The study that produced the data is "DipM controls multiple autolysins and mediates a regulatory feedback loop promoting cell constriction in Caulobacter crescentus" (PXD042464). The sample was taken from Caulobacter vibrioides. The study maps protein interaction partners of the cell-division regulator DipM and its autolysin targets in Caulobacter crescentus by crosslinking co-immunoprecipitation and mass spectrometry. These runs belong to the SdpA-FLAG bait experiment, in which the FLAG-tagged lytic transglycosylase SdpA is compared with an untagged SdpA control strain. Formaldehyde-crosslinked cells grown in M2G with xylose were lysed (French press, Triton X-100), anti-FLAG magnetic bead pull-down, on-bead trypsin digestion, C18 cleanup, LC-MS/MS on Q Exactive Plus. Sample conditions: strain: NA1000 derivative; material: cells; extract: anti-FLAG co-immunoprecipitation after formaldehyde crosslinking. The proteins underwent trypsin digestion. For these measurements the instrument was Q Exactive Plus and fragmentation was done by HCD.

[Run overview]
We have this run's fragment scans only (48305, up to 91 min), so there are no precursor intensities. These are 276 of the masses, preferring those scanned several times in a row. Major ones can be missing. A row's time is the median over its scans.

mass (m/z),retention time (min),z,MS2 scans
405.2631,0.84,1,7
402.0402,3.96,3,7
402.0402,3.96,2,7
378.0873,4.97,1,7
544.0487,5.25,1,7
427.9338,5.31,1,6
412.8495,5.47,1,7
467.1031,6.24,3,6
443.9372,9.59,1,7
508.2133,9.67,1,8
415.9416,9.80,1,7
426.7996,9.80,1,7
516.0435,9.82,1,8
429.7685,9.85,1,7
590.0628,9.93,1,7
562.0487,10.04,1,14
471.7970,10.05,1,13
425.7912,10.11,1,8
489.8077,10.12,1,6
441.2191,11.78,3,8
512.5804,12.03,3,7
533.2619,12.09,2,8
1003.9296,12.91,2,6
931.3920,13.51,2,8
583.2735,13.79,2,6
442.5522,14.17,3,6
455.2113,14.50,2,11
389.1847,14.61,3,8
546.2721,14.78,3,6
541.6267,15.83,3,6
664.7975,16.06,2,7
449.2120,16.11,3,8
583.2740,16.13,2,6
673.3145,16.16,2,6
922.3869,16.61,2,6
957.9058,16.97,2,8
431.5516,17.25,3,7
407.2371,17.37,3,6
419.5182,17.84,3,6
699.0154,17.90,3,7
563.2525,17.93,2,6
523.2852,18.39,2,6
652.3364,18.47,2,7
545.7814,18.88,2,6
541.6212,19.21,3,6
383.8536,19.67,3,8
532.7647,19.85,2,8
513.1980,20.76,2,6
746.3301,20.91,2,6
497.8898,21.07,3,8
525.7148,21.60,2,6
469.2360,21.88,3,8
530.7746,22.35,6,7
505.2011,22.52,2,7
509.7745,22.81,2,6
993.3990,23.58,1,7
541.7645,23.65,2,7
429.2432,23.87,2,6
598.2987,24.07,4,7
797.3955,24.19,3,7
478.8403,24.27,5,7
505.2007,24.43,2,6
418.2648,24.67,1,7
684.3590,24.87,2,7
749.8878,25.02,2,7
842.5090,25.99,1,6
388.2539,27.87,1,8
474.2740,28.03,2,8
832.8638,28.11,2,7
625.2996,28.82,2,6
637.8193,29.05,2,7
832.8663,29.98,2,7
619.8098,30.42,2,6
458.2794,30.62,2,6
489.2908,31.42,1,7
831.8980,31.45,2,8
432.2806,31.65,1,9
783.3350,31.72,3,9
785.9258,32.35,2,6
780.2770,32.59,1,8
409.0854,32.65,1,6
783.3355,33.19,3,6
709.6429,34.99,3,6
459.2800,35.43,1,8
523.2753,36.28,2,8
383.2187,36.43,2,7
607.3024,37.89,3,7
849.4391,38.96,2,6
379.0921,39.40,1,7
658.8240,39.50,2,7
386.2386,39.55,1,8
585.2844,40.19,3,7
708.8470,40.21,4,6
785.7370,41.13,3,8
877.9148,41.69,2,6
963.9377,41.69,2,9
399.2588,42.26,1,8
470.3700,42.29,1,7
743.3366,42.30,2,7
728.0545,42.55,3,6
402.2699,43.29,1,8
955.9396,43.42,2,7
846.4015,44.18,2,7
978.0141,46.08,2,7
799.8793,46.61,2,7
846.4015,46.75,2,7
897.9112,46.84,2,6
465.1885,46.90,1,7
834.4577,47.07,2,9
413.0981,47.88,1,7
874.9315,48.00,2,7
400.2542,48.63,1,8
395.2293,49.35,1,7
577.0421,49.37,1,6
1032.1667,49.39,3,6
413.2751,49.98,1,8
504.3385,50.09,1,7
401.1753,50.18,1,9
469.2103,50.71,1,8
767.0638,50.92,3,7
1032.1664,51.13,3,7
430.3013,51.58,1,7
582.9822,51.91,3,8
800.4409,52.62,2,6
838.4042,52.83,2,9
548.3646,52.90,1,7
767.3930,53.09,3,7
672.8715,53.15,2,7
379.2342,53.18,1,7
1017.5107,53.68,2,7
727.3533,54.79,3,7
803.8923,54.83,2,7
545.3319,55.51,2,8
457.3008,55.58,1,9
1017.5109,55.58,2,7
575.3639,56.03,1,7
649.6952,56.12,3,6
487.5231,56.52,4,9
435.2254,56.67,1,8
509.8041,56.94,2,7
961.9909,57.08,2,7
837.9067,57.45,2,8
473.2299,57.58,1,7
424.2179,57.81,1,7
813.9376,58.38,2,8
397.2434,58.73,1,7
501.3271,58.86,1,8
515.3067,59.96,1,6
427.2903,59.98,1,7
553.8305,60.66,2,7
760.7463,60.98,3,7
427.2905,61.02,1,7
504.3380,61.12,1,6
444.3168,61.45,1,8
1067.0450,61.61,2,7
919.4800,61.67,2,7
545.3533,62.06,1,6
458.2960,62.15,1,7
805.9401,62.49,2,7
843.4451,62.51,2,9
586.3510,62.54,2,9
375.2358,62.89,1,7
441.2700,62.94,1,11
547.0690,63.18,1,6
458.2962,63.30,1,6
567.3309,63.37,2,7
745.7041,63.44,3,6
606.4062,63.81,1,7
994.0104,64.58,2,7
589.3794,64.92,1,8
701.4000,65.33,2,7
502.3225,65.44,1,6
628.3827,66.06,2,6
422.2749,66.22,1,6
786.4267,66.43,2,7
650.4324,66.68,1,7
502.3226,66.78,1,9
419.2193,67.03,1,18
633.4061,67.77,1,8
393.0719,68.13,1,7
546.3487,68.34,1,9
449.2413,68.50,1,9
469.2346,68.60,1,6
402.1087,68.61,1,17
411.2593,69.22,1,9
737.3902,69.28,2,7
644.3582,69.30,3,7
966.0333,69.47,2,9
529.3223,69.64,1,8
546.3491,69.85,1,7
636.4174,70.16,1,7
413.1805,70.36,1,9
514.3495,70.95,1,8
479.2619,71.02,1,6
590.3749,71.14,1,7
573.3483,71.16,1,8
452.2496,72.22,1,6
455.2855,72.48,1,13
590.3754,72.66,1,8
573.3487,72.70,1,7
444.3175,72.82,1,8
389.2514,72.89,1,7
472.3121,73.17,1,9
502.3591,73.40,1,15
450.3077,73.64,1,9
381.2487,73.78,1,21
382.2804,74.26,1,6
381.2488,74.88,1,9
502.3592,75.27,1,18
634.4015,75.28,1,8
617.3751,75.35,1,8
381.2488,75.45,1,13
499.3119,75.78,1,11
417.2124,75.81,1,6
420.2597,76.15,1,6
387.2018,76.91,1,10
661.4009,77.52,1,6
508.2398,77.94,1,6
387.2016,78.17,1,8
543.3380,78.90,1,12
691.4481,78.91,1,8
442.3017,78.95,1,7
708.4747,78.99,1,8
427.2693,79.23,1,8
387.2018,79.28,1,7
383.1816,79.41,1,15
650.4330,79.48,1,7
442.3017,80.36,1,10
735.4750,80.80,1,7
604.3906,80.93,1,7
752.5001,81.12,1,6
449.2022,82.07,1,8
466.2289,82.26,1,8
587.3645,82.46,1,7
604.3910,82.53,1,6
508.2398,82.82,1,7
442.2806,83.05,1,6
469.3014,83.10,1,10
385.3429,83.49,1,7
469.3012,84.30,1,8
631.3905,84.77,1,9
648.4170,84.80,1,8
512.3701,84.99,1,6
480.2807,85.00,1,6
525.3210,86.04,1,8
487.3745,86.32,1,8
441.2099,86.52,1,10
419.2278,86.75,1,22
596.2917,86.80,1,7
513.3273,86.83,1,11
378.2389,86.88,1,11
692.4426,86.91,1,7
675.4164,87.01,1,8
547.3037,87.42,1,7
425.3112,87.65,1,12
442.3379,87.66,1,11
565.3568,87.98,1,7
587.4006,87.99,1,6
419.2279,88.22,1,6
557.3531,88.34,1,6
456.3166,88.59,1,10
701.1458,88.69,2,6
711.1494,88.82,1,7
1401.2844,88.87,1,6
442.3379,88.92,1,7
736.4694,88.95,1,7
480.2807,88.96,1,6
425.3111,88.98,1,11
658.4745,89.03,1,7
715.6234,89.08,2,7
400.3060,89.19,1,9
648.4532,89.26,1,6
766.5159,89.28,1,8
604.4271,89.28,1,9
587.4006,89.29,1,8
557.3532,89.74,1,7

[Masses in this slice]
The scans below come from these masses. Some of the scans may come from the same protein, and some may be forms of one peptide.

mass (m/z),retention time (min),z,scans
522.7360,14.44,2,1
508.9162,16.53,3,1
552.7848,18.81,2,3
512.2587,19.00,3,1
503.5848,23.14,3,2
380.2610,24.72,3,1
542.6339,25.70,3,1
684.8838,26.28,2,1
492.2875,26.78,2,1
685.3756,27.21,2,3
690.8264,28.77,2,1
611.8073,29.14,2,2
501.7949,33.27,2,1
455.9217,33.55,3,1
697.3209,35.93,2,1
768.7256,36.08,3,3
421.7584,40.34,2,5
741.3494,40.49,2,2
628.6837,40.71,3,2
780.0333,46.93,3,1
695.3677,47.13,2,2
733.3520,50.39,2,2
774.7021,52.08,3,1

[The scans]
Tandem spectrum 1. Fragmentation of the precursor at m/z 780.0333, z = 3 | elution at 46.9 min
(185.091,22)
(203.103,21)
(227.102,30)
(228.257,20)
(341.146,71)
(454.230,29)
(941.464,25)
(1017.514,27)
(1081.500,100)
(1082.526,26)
Peak assignments:
- 1081.500: y_9
- 341.146: internal PEN
- 454.230: internal PENL
- 941.464: y_15 2+
- 203.103: a_2
Call: ETPENLWVKC[+57.0215]PDTGEM[+15.9949]IFR
Confidence: 0.60
From: Acetyl-coenzyme A carboxylase carboxyl transferase subunit beta (accD, B8H660), if the peptide is right

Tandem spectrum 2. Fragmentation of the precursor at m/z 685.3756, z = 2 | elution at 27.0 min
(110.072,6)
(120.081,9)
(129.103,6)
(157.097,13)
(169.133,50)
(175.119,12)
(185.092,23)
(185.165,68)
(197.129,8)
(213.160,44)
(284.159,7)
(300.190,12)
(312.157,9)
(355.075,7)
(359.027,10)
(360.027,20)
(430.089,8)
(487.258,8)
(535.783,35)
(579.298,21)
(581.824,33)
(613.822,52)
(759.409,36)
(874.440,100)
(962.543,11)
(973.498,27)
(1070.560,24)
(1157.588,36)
Peak assignments:
- 874.440: y_8
- 185.165: a_2
- 169.133: internal PV-CO
- 213.160: b_2
- 1157.588: y_11
- 759.409: y_7
- 535.783: y_10 2+
- 973.498: y_9
- 1070.560: y_10
- 185.092: internal SP
- 579.298: y_11 2+
- 157.097: internal SP-CO
- 300.190: b_3
- 175.119: y_1
- 312.157: internal PVN[+0.9840]
- 197.129: internal PV
- 487.258: y_9 2+
- 284.159: internal VSP
Call: IVSPVN[+0.9840]GTAQNLR
Confidence: 0.99
From: Membrane fusion protein (MFP) family protein (rsaE, A0A0H3C6E1)

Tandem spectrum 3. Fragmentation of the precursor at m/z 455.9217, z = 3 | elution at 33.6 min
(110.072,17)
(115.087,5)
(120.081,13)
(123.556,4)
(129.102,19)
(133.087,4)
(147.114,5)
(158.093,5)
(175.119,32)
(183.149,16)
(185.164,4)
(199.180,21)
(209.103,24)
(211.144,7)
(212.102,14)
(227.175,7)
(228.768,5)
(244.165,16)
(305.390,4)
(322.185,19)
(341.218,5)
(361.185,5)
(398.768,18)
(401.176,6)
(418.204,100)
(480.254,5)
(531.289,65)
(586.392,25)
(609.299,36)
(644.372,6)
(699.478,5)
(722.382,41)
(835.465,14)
Peak assignments:
- 418.204: y_4
- 531.289: y_5
- 722.382: b_7
- 609.299: b_6
- 175.119: y_1
- 209.103: b_2
- 199.180: internal LL-CO
- 322.185: b_3
- 110.072: Imm-H
- 835.465: b_8
- 227.175: internal LL
- 644.372: y_6
- 401.176: y_4-NH3
- 158.093: y_1-NH3
- 361.185: y_3
- 480.254: b_5
- 341.218: internal LIGG
Call: AHLTGELLIGGER
Confidence: 0.99
From: 2,5-dioxovalerate dehydrogenase (CCNA_02881, A0A0H3CBS0)

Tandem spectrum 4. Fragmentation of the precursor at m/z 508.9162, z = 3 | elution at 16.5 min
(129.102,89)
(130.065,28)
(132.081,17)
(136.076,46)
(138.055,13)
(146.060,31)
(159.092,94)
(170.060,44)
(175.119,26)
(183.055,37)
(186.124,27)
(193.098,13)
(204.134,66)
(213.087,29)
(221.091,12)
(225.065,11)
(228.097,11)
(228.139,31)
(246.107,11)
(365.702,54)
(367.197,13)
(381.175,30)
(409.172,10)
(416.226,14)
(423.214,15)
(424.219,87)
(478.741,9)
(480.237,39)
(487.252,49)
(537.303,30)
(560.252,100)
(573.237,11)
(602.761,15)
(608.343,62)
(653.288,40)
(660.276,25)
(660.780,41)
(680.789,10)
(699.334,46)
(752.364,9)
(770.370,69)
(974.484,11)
Peak assignments:
- 129.102: y_1-H2O
- 424.219: y_4
- 770.370: b_8
- 204.134: y_2
- 608.343: y_6
- 487.252: b_5
- 699.334: b_7
- 136.076: Imm-Y
- 537.303: y_5
- 186.124: y_2-H2O
- 367.197: y_3
- 752.364: b_8-H2O
Call: KATGEPDAM[+15.9949]AIGYGK
Confidence: 0.99
From: Acetyl-coenzyme A carboxylase carboxyl transferase subunit beta (accD, B8H660)

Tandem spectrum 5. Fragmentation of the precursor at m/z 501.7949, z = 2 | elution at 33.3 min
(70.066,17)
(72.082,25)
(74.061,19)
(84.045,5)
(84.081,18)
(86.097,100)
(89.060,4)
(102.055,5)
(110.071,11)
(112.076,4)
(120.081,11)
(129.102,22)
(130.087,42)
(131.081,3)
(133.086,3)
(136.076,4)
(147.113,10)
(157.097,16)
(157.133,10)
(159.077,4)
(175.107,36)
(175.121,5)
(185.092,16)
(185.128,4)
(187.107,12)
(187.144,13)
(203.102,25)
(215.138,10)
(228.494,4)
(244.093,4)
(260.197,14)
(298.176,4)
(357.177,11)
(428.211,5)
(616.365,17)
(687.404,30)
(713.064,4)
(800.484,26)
Peak assignments:
- 86.097: Imm-L/I
- 130.087: y_1-NH3
- 175.107: a_2
- 687.404: y_6
- 800.484: y_7
- 203.102: b_2
- 129.102: y_1-H2O
- 74.061: a_1
- 84.081: Imm-K-NH3
- 616.365: y_5
- 185.092: b_2-H2O
- 260.197: y_2
- 187.144: internal TL-CO
- 357.177: internal INE
- 157.133: internal LA-CO
- 215.138: internal TL
- 147.113: y_1
- 84.045: Imm-E-H2O
- 102.055: Imm-E
- 428.211: internal AINE
- 298.176: b_3-H2O
- 185.128: internal LA
- 244.093: internal NE
Call: TTLAINELK
Confidence: 0.99
From: Acetyl-coenzyme A carboxylase carboxyl transferase subunit beta (accD, B8H660)

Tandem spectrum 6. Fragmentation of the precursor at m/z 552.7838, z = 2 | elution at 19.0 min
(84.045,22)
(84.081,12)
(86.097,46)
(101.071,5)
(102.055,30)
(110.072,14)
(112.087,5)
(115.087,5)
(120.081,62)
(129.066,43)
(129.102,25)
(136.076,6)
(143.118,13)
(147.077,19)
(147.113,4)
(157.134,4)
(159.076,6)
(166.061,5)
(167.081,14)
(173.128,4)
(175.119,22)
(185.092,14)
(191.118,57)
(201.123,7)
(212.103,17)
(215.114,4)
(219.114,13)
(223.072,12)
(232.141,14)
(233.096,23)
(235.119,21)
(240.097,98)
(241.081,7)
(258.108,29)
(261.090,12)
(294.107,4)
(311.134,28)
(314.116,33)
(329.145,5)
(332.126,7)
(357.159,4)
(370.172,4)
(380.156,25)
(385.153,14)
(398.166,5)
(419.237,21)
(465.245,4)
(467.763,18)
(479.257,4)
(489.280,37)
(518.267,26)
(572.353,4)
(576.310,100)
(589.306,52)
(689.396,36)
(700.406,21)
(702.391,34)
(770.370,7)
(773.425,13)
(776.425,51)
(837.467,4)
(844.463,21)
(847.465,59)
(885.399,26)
Peak assignments:
- 576.310: y_6
- 240.097: b_2-H2O
- 847.465: y_9
- 776.425: y_8
- 86.097: Imm-L/I
- 489.280: y_5
- 689.396: y_7
- 102.055: a_1
- 258.108: b_2
- 311.134: b_3-H2O
- 84.045: Imm-E-H2O
- 175.119: y_1
- 232.141: y_2
- 241.081: b_2-NH3
- 201.123: internal SL
- 159.076: internal AS
- 398.166: b_4-H2O
- 329.145: b_3
- 112.087: Imm-R-NH3
- 101.071: Imm-Q
- 173.128: internal SL-CO
- 215.114: y_2-NH3
- 479.257: y_10-H2O 2+
Call: EQASLSGSIGR
Confidence: 0.99
From: Membrane fusion protein (MFP) family protein (rsaE, A0A0H3C6E1)

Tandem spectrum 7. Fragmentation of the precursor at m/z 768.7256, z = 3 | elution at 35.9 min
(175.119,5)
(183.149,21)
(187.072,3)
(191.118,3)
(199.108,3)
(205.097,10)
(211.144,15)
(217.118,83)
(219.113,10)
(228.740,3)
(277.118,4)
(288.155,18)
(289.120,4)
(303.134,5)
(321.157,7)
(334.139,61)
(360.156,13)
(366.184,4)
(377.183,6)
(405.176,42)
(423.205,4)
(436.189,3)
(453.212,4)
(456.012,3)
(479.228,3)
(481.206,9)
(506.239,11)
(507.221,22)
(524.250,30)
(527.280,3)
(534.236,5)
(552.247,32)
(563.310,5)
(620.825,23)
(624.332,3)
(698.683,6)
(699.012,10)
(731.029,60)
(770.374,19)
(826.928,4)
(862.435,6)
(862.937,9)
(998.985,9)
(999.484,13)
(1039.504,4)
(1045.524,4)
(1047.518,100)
Peak assignments:
- 1047.518: y_19 2+
- 731.029: y_20 3+
- 620.825: y_10 2+
- 183.149: a_2
- 770.374: y_13 2+
- 211.144: b_2
- 999.484: y_18 2+ 13C
- 699.012: y_19 3+ 13C
- 998.985: y_18 2+
- 862.937: y_15 2+ 13C
- 862.435: y_15 2+
- 698.683: y_19 3+
- 175.119: y_1
- 563.310: y_9 2+
- 826.928: y_14 2+
Call: IPPGSEALPSDDRYQAAYVVR
Confidence: 0.90
From: Protein translocase subunit SecD (secD, A0A0H3C9Q4)

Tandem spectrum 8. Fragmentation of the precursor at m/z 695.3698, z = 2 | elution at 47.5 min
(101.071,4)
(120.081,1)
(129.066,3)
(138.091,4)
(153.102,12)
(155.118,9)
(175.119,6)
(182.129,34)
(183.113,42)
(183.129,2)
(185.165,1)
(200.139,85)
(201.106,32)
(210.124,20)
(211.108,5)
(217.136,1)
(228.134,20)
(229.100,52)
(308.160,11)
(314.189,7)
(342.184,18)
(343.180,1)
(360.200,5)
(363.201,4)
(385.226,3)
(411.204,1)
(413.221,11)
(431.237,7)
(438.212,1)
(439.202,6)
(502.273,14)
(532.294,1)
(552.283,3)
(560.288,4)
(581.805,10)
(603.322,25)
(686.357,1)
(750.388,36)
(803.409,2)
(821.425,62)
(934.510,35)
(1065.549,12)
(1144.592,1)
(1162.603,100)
Peak assignments:
- 1162.603: y_12
- 200.139: a_2
- 821.425: y_9
- 229.100: internal PM
- 750.388: y_8
- 934.510: y_10
- 201.106: internal PM-CO
- 603.322: y_7
- 228.134: b_2
- 210.124: b_2-H2O
- 342.184: internal PMI
- 502.273: y_6
- 1065.549: y_11
- 308.160: b_3-NH3
- 413.221: internal PMIA
- 581.805: y_12 2+
- 431.237: y_5
- 175.119: y_1
- 439.202: b_4-NH3
- 211.108: b_2-NH3
- 360.200: y_4
- 560.288: internal PMIAF
- 101.071: a_1
- 552.283: b_5-NH3
- 129.066: internal AG
- 803.409: y_9-H2O
- 686.357: parent-H2O 2+
- 120.081: Imm-F
- 438.212: b_4-H2O
Call: QVPMIAFTAAGGAR
Confidence: 0.99
From: Acetyl-coenzyme A carboxylase carboxyl transferase subunit beta (accD, B8H660)

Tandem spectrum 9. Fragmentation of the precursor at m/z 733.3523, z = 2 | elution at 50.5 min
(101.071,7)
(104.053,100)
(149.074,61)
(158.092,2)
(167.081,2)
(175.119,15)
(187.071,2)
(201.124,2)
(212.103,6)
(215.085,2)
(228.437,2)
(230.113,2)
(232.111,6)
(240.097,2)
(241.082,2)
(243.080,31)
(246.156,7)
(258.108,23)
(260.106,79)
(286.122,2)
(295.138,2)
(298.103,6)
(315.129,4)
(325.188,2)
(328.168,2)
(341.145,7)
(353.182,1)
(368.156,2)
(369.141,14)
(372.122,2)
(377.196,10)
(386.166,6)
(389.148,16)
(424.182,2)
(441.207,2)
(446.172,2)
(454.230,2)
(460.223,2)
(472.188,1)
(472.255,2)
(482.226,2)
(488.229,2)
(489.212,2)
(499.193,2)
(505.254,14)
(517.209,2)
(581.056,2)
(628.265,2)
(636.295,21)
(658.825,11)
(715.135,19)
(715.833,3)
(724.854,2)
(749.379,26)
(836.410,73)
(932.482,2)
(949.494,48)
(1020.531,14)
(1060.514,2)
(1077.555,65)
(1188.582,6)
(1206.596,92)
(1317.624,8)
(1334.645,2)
Peak assignments:
- 104.053: Imm-M
- 1206.596: y_11
- 260.106: b_2
- 836.410: y_7
- 1077.555: y_10
- 949.494: y_8
- 243.080: b_2-NH3
- 749.379: y_6
- 258.108: internal QE
- 636.295: y_5
- 389.148: b_3
- 175.119: y_1
- 505.254: y_4
- 1020.531: y_9
- 658.825: y_12-H2O 2+
- 377.196: y_3
- 1317.624: y_12-NH3
- 246.156: y_2
- 101.071: Imm-Q
- 1188.582: y_11-H2O
- 232.111: a_2
- 386.166: internal QEGA
- 315.129: internal QEG
- 158.092: y_1-NH3
- 240.097: internal QE-H2O
- 187.071: internal EG
- 489.212: a_5
- 446.172: b_4
- 372.122: b_3-NH3
- 499.193: b_5-H2O
- 1334.645: y_12
- 488.229: y_4-NH3
- 230.113: internal QE-CO
- 517.209: b_5
- 460.223: internal SLMQ
- 201.124: internal LS
Call: MQEGALSLMQMAR
Confidence: 0.99
From: Acetyl-coenzyme A carboxylase carboxyl transferase subunit beta (accD, B8H660)

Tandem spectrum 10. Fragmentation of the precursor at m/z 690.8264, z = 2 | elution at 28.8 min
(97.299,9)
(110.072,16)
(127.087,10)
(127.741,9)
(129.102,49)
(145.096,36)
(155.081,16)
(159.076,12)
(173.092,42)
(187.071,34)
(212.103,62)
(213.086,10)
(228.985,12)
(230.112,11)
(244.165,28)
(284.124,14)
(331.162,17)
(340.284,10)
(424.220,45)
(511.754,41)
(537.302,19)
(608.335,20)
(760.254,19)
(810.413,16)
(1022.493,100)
Relative to scan 4, this peptide measures about 144.09 Da lighter. Recurring here: scan 4's y_4, y_5 and y_6.
Peak assignments:
- 1022.493: y_10
- 212.103: b_3-H2O
- 129.102: y_1-H2O
- 424.220: y_4
- 173.092: b_2
- 511.754: y_10 2+
- 145.096: a_2
- 187.071: internal GE
- 608.335: y_6
- 537.302: y_5
- 155.081: b_2-H2O
- 810.413: y_8
- 284.124: internal GEP
- 159.076: internal TG
- 230.112: b_3
- 213.086: internal PD
Call: ATGEPDAMAIGYGK
Confidence: 0.99
From: Acetyl-coenzyme A carboxylase carboxyl transferase subunit beta (accD, B8H660)

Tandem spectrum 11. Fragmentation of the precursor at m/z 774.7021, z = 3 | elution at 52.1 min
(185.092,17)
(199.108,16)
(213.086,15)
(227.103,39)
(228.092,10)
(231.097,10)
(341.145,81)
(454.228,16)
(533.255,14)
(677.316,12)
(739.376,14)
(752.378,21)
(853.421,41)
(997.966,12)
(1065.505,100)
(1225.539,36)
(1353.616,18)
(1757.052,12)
Peak assignments:
- 1065.505: y_9
- 341.145: internal PEN
- 853.421: y_7
- 227.103: internal PE
- 1225.539: y_10
- 752.378: y_6
- 1353.616: y_11
- 454.228: internal PENL
- 199.108: internal TP
- 213.086: b_2-H2O
- 739.376: internal PENLWV
- 533.255: y_9 2+
- 677.316: y_11 2+
- 997.966: y_16 2+
- 231.097: b_2
Call: ETPENLWVKC[+57.0215]PDTGEMIFR
Confidence: 0.90
From: Acetyl-coenzyme A carboxylase carboxyl transferase subunit beta (accD, B8H660)

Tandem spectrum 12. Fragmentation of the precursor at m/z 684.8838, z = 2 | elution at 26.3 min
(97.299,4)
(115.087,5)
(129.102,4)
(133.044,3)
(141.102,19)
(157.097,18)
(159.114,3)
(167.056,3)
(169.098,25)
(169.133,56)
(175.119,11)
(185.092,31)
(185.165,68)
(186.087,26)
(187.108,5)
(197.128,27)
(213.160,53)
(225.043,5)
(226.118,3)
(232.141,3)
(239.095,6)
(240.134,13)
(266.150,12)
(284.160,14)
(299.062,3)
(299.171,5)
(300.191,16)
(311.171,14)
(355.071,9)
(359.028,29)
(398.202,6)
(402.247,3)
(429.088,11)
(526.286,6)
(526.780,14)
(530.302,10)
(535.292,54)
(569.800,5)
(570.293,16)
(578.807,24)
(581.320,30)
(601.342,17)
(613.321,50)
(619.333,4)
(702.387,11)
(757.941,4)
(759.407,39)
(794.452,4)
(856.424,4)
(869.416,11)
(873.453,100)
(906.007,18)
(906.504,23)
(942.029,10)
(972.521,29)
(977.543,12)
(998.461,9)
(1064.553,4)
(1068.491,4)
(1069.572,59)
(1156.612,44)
Relative to scan 2, the neutral mass is about 0.98 Da lighter. Shared peaks include that scan's b_2, b_3, y_1 and y_7. Moved by the same mass, divided by the ion's charge: that scan's y_8 to 873.453, y_9 to 972.521, y_10 to 1069.572, y_10 2+ to 535.292, y_11 to 1156.612.
Peak assignments:
- 873.453: y_8
- 185.165: a_2
- 1069.572: y_10
- 169.133: internal PV-CO
- 535.292: y_10 2+
- 213.160: b_2
- 1156.612: y_11
- 759.407: y_7
- 185.092: internal SP
- 972.521: y_9
- 197.128: internal PV
- 169.098: internal VS-H2O
- 578.807: y_11 2+
- 157.097: internal SP-CO
- 601.342: y_5
- 300.191: b_3
- 570.293: y_11-NH3 2+
- 311.171: internal PVN
- 526.780: y_10-NH3 2+
- 284.160: internal VSP
- 266.150: internal VSP-H2O
- 702.387: y_6
- 175.119: y_1
- 530.302: y_4
- 526.286: y_10-H2O 2+
- 398.202: internal SPVN
- 569.800: y_11-H2O 2+
- 187.108: internal VS
- 856.424: y_8-NH3
- 619.333: y_12-H2O 2+
- 402.247: y_3
- 159.114: internal VS-CO
Call: IVSPVNGTAQNLR
Confidence: 0.99
From: Membrane fusion protein (MFP) family protein (rsaE, A0A0H3C6E1)

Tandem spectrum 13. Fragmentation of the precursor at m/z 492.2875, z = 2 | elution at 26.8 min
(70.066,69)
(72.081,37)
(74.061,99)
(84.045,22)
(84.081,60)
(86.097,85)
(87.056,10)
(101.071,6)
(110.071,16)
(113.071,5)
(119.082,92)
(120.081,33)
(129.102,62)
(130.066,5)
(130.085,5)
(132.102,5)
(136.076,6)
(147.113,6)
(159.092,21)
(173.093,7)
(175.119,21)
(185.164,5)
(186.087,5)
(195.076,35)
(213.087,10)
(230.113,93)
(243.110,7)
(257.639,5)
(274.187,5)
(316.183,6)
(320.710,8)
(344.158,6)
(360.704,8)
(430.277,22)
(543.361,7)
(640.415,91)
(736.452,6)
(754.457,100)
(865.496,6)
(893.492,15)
Peak assignments:
- 754.457: y_7
- 74.061: a_1
- 230.113: b_2
- 640.415: y_6
- 86.097: Imm-L/I
- 70.066: Imm-P
- 72.081: Imm-V
- 430.277: y_4
- 84.045: Imm-Q-NH3
- 175.119: y_1
- 213.087: b_2-NH3
- 87.056: Imm-N
- 320.710: y_6 2+
- 543.361: y_5
- 243.110: internal QN
- 344.158: b_3
- 101.071: Imm-Q
- 865.496: y_8-NH3
- 274.187: y_2
Call: TQNPLGVVR
Confidence: 0.99
From: 2,5-dioxovalerate dehydrogenase (CCNA_02881, A0A0H3CBS0)

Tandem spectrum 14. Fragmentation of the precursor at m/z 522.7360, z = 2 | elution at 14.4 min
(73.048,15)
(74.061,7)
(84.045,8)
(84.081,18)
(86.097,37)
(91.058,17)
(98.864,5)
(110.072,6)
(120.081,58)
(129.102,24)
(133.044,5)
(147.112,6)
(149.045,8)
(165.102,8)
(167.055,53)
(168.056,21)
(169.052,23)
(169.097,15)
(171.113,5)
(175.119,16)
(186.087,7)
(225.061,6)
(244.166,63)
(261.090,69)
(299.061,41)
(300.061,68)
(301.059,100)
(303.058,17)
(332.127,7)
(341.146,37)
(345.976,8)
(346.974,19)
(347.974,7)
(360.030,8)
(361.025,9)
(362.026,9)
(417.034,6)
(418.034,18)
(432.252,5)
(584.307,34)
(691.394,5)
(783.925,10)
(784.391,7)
Peak assignments:
- 261.090: b_2
- 244.166: y_2
- 341.146: internal PQD
- 584.307: y_5
- 129.102: y_1-H2O
- 84.081: Imm-K-NH3
- 84.045: Imm-E-H2O
- 784.391: y_7
- 332.127: b_3
- 147.112: y_1
Call: [+42.0106]-AM[+15.9949]AEPQDPK
Confidence: 0.99
From: Acetyl-coenzyme A carboxylase carboxyl transferase subunit beta (accD, B8H660)

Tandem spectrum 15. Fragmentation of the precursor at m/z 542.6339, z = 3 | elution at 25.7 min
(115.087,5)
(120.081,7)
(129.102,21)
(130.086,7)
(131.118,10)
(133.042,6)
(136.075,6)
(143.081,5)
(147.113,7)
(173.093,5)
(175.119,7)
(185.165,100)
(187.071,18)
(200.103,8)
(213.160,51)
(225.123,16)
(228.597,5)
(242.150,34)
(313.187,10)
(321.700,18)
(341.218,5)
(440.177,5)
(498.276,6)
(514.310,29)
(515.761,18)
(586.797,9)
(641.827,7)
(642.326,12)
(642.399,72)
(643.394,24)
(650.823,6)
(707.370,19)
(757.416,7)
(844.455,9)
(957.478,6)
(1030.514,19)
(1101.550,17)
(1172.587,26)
Peak assignments:
- 185.165: a_2
- 642.399: y_5
- 213.160: b_2
- 242.150: internal IQ
- 1172.587: y_11
- 129.102: y_1-H2O
- 1030.514: y_9
- 707.370: y_13 2+
- 321.700: y_5 2+
- 187.071: internal GE
- 515.761: y_9 2+
- 1101.550: y_10
- 642.326: y_12-H2O 2+ 13C
- 313.187: y_5-NH3 2+
- 844.455: y_7
- 586.797: y_11 2+
- 200.103: internal QA
- 641.827: y_12-H2O 2+
- 130.086: y_1-NH3
- 147.113: y_1
- 757.416: y_6
- 650.823: y_12 2+
- 115.087: internal AA-CO
- 143.081: internal AA
- 341.218: internal VIQ
Call: IVIQAAGESDPERLK
Confidence: 0.99
From: Protein translocase subunit SecD (secD, A0A0H3C9Q4)

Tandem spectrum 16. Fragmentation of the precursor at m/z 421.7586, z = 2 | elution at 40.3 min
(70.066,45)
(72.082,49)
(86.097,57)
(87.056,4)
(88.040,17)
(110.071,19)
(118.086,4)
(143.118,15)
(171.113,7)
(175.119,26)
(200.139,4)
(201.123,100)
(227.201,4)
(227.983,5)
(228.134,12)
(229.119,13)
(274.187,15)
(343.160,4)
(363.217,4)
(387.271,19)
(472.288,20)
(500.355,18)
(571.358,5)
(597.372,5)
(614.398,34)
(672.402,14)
Peak assignments:
- 201.123: a_2
- 86.097: Imm-L/I
- 72.082: Imm-V
- 614.398: y_5
- 175.119: y_1
- 387.271: y_3
- 500.355: y_4
- 88.040: a_1
- 274.187: y_2
- 229.119: b_2
- 228.134: internal LN
- 597.372: y_5-NH3
- 200.139: internal LN-CO
- 343.160: b_3
- 87.056: Imm-N
Call: DLNLIVR
Confidence: 0.99
From: ornithine decarboxylase (CCNA_00365, A0A0H3C6N1)

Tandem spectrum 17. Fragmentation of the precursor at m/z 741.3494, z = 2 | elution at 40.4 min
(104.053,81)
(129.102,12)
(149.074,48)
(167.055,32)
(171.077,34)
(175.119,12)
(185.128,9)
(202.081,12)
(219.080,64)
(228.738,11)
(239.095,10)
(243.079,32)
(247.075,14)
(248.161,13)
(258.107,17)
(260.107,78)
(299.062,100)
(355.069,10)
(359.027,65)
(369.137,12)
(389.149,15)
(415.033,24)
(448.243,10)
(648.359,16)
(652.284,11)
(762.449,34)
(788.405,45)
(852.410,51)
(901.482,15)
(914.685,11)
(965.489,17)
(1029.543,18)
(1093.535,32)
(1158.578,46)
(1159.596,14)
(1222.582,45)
Against scan 9, the neutral mass is about 15.99 Da heavier. Recurring here: scan 9's b_2, b_3 and y_1. Moved by the same mass: that scan's y_5 to 652.284, y_7 to 852.410, y_8 to 965.489, y_10 to 1093.535, y_11 to 1222.582.
Peak assignments:
- 104.053: Imm-M
- 260.107: b_2
- 852.410: y_7
- 1222.582: y_11
- 788.405: y_7-CH4SO
- 1093.535: y_10
- 243.079: b_2-NH3
- 965.489: y_8
- 258.107: internal EGA
- 389.149: b_3
- 175.119: y_1
- 652.284: y_5
Call: MQEGALSLM[+15.9949]QMAR
Confidence: 0.60
Other possibilities: MQEGALSLMQM[+15.9949]AR - 0.40
From: Acetyl-coenzyme A carboxylase carboxyl transferase subunit beta (accD, B8H660)

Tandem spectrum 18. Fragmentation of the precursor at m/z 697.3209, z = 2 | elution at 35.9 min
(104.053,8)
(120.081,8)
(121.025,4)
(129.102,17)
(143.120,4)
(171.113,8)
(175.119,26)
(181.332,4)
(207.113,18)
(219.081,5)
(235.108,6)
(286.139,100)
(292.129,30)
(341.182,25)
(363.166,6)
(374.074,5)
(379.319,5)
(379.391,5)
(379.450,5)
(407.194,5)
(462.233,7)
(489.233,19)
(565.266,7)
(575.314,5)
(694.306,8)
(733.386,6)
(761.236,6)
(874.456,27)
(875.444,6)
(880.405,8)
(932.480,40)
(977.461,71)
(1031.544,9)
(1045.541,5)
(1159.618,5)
Peak assignments:
- 286.139: b_3
- 977.461: y_9
- 489.233: y_9 2+
- 129.102: y_1-H2O
- 171.113: b_2
- 104.053: Imm-M
- 694.306: y_6
- 880.405: y_8
- 565.266: y_5
- 219.081: internal SM
- 143.120: a_2
Call: LGDMPSVESMAEK
Confidence: 0.99
From: Uroporphyrinogen decarboxylase (hemE, B8GW41)
Probably co-isolated: SFGAVAQSALTADR, charge 2, m/z 697.36; its peaks: y_1 175.119, b_2 235.108, b_3 292.129, b_4 363.166, b_5 462.233, y_5 575.314, y_7 733.386, b_10 932.480, y_10 1031.544

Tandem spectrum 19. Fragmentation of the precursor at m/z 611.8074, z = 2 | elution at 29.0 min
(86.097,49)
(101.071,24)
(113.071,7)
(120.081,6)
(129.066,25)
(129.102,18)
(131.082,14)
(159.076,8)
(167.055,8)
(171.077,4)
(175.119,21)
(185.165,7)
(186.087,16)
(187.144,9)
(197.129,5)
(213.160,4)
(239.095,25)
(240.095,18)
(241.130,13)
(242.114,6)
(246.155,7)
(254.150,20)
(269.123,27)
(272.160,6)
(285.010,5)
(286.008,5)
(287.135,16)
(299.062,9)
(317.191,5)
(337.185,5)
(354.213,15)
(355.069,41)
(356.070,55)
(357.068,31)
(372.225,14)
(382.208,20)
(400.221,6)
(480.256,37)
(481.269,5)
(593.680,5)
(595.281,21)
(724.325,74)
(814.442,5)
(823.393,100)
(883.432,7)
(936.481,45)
Peak assignments:
- 823.393: y_7
- 724.325: y_6
- 86.097: Imm-L/I
- 936.481: y_8
- 480.256: y_4
- 269.123: b_4-H2O
- 129.066: b_2
- 101.071: a_2
- 175.119: y_1
- 595.281: y_5
- 382.208: b_5-H2O
- 254.150: internal GTL-H2O
- 287.135: b_4
- 186.087: b_3
- 372.225: a_5
- 131.082: internal GT-CO
- 159.076: internal GT
- 246.155: y_2
- 185.165: internal LV-CO
- 272.160: internal GTL
- 400.221: b_5
- 317.191: y_3
- 213.160: internal LV
Call: GAGTLVEDYAAR
Confidence: 0.99
From: Uroporphyrinogen decarboxylase (hemE, B8GW41)

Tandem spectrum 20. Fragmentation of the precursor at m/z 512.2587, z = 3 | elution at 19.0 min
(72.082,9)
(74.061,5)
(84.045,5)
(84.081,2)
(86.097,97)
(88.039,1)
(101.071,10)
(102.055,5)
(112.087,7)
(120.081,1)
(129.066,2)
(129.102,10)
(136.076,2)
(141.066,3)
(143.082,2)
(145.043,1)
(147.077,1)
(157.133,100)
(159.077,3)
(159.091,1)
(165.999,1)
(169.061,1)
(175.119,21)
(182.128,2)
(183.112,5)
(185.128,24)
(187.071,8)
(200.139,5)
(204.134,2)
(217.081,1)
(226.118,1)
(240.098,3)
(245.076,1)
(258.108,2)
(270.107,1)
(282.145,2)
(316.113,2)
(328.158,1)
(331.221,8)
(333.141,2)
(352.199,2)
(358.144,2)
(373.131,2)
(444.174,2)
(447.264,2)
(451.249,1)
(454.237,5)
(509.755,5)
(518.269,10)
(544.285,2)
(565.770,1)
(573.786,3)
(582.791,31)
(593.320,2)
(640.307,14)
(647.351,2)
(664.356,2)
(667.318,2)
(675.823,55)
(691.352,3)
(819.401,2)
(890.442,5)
Peak assignments:
- 157.133: a_2
- 86.097: Imm-L/I
- 675.823: y_11 2+
- 582.791: y_9 2+
- 185.128: b_2
- 175.119: y_1
- 640.307: y_10 2+
- 101.071: Imm-Q
- 518.269: y_8 2+
- 331.221: y_2
- 187.071: internal AD
- 112.087: Imm-R-NH3
- 890.442: y_7-NH3
- 74.061: Imm-T
- 84.045: Imm-E-H2O
- 509.755: y_8-NH3 2+
- 454.237: y_7 2+
- 102.055: Imm-E
- 573.786: y_9-H2O 2+
- 240.098: internal EQ-H2O
- 159.077: internal AD-CO
- 691.352: y_5-NH3
- 316.113: internal ADE
- 444.174: internal ADEQ
- 258.108: internal EQ
- 544.285: y_4-NH3
- 245.076: internal DE
- 88.039: Imm-D
- 217.081: internal DE-CO
- 120.081: Imm-F
Call: AIADEQAQFTERR
Confidence: 0.99
From: Membrane fusion protein (MFP) family protein (rsaE, A0A0H3C6E1)

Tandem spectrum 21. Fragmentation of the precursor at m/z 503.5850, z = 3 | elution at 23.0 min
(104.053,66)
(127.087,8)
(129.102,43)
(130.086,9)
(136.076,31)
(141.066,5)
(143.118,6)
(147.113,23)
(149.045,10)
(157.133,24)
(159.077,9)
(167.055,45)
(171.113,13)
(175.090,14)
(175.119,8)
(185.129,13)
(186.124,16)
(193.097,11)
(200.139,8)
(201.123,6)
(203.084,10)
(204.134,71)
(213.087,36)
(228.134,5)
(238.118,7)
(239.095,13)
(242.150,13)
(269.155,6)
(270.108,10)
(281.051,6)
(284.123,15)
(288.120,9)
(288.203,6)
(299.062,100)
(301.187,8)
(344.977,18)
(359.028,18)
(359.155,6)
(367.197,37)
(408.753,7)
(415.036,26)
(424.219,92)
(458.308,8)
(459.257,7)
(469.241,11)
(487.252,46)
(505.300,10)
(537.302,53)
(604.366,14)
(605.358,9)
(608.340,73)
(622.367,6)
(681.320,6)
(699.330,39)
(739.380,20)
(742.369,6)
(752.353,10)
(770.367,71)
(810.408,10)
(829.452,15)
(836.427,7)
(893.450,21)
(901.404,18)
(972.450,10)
Against scan 4, this peptide measures about 15.99 Da lighter. Shared peaks include that scan's b_5, b_7, b_8, y_2, y_3, y_4, y_5 and y_6.
Peak assignments:
- 424.219: y_4
- 608.340: y_6
- 770.367: b_8
- 204.134: y_2
- 104.053: Imm-M
- 537.302: y_5
- 487.252: b_5
- 129.102: y_1-H2O
- 699.330: b_7
- 367.197: y_3
- 213.087: internal PD
- 136.076: Imm-Y
- 157.133: internal AI-CO
- 147.113: y_1
- 739.380: y_7
- 901.404: b_9
- 186.124: y_2-H2O
- 284.123: internal GEP
- 175.090: internal AM-CO
- 242.150: internal AIG
- 185.129: internal AI
- 171.113: internal IG
- 469.241: b_5-H2O
- 270.108: internal TGE-H2O
- 972.450: b_10
- 203.084: internal AM
- 752.353: b_8-H2O
- 288.120: internal TGE
- 159.077: internal TG
- 130.086: y_1-NH3
- 200.139: b_2
- 301.187: b_3
- 459.257: a_5
- 269.155: y_5 2+
- 742.369: a_8
- 143.118: internal IG-CO
- 681.320: b_7-H2O
- 359.155: internal ATGE
- 141.066: internal TG-H2O
Call: KATGEPDAMAIGYGK
Confidence: 0.99
From: Acetyl-coenzyme A carboxylase carboxyl transferase subunit beta (accD, B8H660)

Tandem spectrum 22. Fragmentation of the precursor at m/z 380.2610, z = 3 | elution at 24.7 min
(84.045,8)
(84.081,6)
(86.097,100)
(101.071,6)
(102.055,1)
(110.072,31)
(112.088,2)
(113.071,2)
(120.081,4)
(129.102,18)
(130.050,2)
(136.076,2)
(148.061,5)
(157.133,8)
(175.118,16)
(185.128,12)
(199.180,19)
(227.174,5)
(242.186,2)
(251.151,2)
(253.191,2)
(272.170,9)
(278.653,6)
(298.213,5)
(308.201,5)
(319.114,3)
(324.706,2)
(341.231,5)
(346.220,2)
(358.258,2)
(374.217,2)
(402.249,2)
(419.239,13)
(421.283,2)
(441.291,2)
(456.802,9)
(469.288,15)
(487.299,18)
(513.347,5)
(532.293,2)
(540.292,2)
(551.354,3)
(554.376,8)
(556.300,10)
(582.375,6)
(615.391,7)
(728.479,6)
Peak assignments:
- 86.097: Imm-L/I
- 199.180: a_2
- 487.299: y_4
- 175.118: y_1
- 469.288: y_4-H2O
- 185.128: internal LA
- 456.802: y_8 2+
- 157.133: internal LA-CO
- 615.391: y_5
- 84.081: Imm-K-NH3
- 728.479: y_6
- 227.174: b_2
- 308.201: y_5 2+
- 513.347: y_9 2+
- 298.213: b_3
- 242.186: internal LK
- 421.283: y_7 2+
- 112.088: Imm-R-NH3
Call: ILALLKPSKR
Confidence: 0.99
From: MarR-family transcriptional regulator (CCNA_03791, A0A0H3CD78)

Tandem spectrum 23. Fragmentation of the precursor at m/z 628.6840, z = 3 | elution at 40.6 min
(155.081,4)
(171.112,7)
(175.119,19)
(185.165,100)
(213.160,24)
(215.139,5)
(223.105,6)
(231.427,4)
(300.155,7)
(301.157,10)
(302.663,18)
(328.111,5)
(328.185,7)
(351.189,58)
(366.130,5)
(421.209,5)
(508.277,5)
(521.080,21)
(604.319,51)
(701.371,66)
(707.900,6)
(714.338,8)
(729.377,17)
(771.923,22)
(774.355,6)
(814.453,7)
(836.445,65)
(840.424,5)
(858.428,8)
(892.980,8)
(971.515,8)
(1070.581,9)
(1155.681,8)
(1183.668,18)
Peak assignments:
- 185.165: a_2
- 701.371: y_6
- 836.445: y_14 2+
- 351.189: y_6 2+
- 604.319: y_5
- 213.160: b_2
- 771.923: y_13 2+
- 175.119: y_1
- 302.663: y_5 2+
- 1183.668: b_10
- 1070.581: b_9
- 892.980: y_15 2+
- 814.453: y_7
- 215.139: internal TI
- 155.081: internal PG
Call: VIEQTIRETLPPGFQR
Confidence: 0.99
From: Acetyl-coenzyme A carboxylase carboxyl transferase subunit beta (accD, B8H660)

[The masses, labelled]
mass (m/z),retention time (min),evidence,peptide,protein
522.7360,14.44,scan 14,[+42.0106]-AM[+15.9949]AEPQDPK,accD
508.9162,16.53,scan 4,KATGEPDAM[+15.9949]AIGYGK,accD
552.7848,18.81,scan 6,EQASLSGSIGR,rsaE
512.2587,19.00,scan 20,AIADEQAQFTERR,rsaE
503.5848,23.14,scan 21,KATGEPDAMAIGYGK,accD
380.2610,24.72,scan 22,ILALLKPSKR,MarR-family transcriptional regulator (A0A0H3CD78)
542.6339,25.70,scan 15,IVIQAAGESDPERLK,secD
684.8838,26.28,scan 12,IVSPVNGTAQNLR,rsaE
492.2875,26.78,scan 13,TQNPLGVVR,"2,5-dioxovalerate dehydrogenase (A0A0H3CBS0)"
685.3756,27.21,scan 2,IVSPVN[+0.9840]GTAQNLR,rsaE
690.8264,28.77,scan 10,ATGEPDAMAIGYGK,accD
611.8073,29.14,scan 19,GAGTLVEDYAAR,hemE
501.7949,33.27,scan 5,TTLAINELK,accD
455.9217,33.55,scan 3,AHLTGELLIGGER,"2,5-dioxovalerate dehydrogenase (A0A0H3CBS0)"
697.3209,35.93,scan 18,LGDMPSVESMAEK,hemE
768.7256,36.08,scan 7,IPPGSEALPSDDRYQAAYVVR,secD
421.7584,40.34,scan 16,DLNLIVR,ornithine decarboxylase (A0A0H3C6N1)
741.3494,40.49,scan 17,MQEGALSLM[+15.9949]QMAR (site uncertain),accD
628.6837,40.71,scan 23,VIEQTIRETLPPGFQR,accD
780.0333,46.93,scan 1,ETPENLWVKC[+57.0215]PDTGEM[+15.9949]IFR (uncertain),"accD, if the peptide is right"
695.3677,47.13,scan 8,QVPMIAFTAAGGAR,accD
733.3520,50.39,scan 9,MQEGALSLMQMAR,accD
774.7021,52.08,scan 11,ETPENLWVKC[+57.0215]PDTGEMIFR,accD

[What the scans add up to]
- Scans 2, 6, 12 and 20: 3 peptides of Membrane fusion protein (MFP) family protein (rsaE, A0A0H3C6E1). These scans cover residues 141-153, 218-228 and 288-300 of its 436 residues.
- Scans 3 and 13: 2 peptides of 2,5-dioxovalerate dehydrogenase (CCNA_02881, A0A0H3CBS0). These scans cover residues 2-14 and 511-519 of its 528 residues.
- Scans 4, 5, 8, 9, 10, 11, 14, 17, 21 and 23: 8 peptides of Acetyl-coenzyme A carboxylase carboxyl transferase subunit beta (accD, B8H660). These scans cover residues 2-10, 40-58, 121-135, 174-209 and 253-268 of its 307 residues. Scan 1 may belong here too.
- Scans 7 and 15: 2 peptides of Protein translocase subunit SecD (secD, A0A0H3C9Q4). These scans cover residues 189-203 and 231-251 of its 532 residues.
- Scans 18 and 19: 2 peptides of Uroporphyrinogen decarboxylase (hemE, B8GW41). These scans cover residues 104-116 and 251-262 of its 351 residues.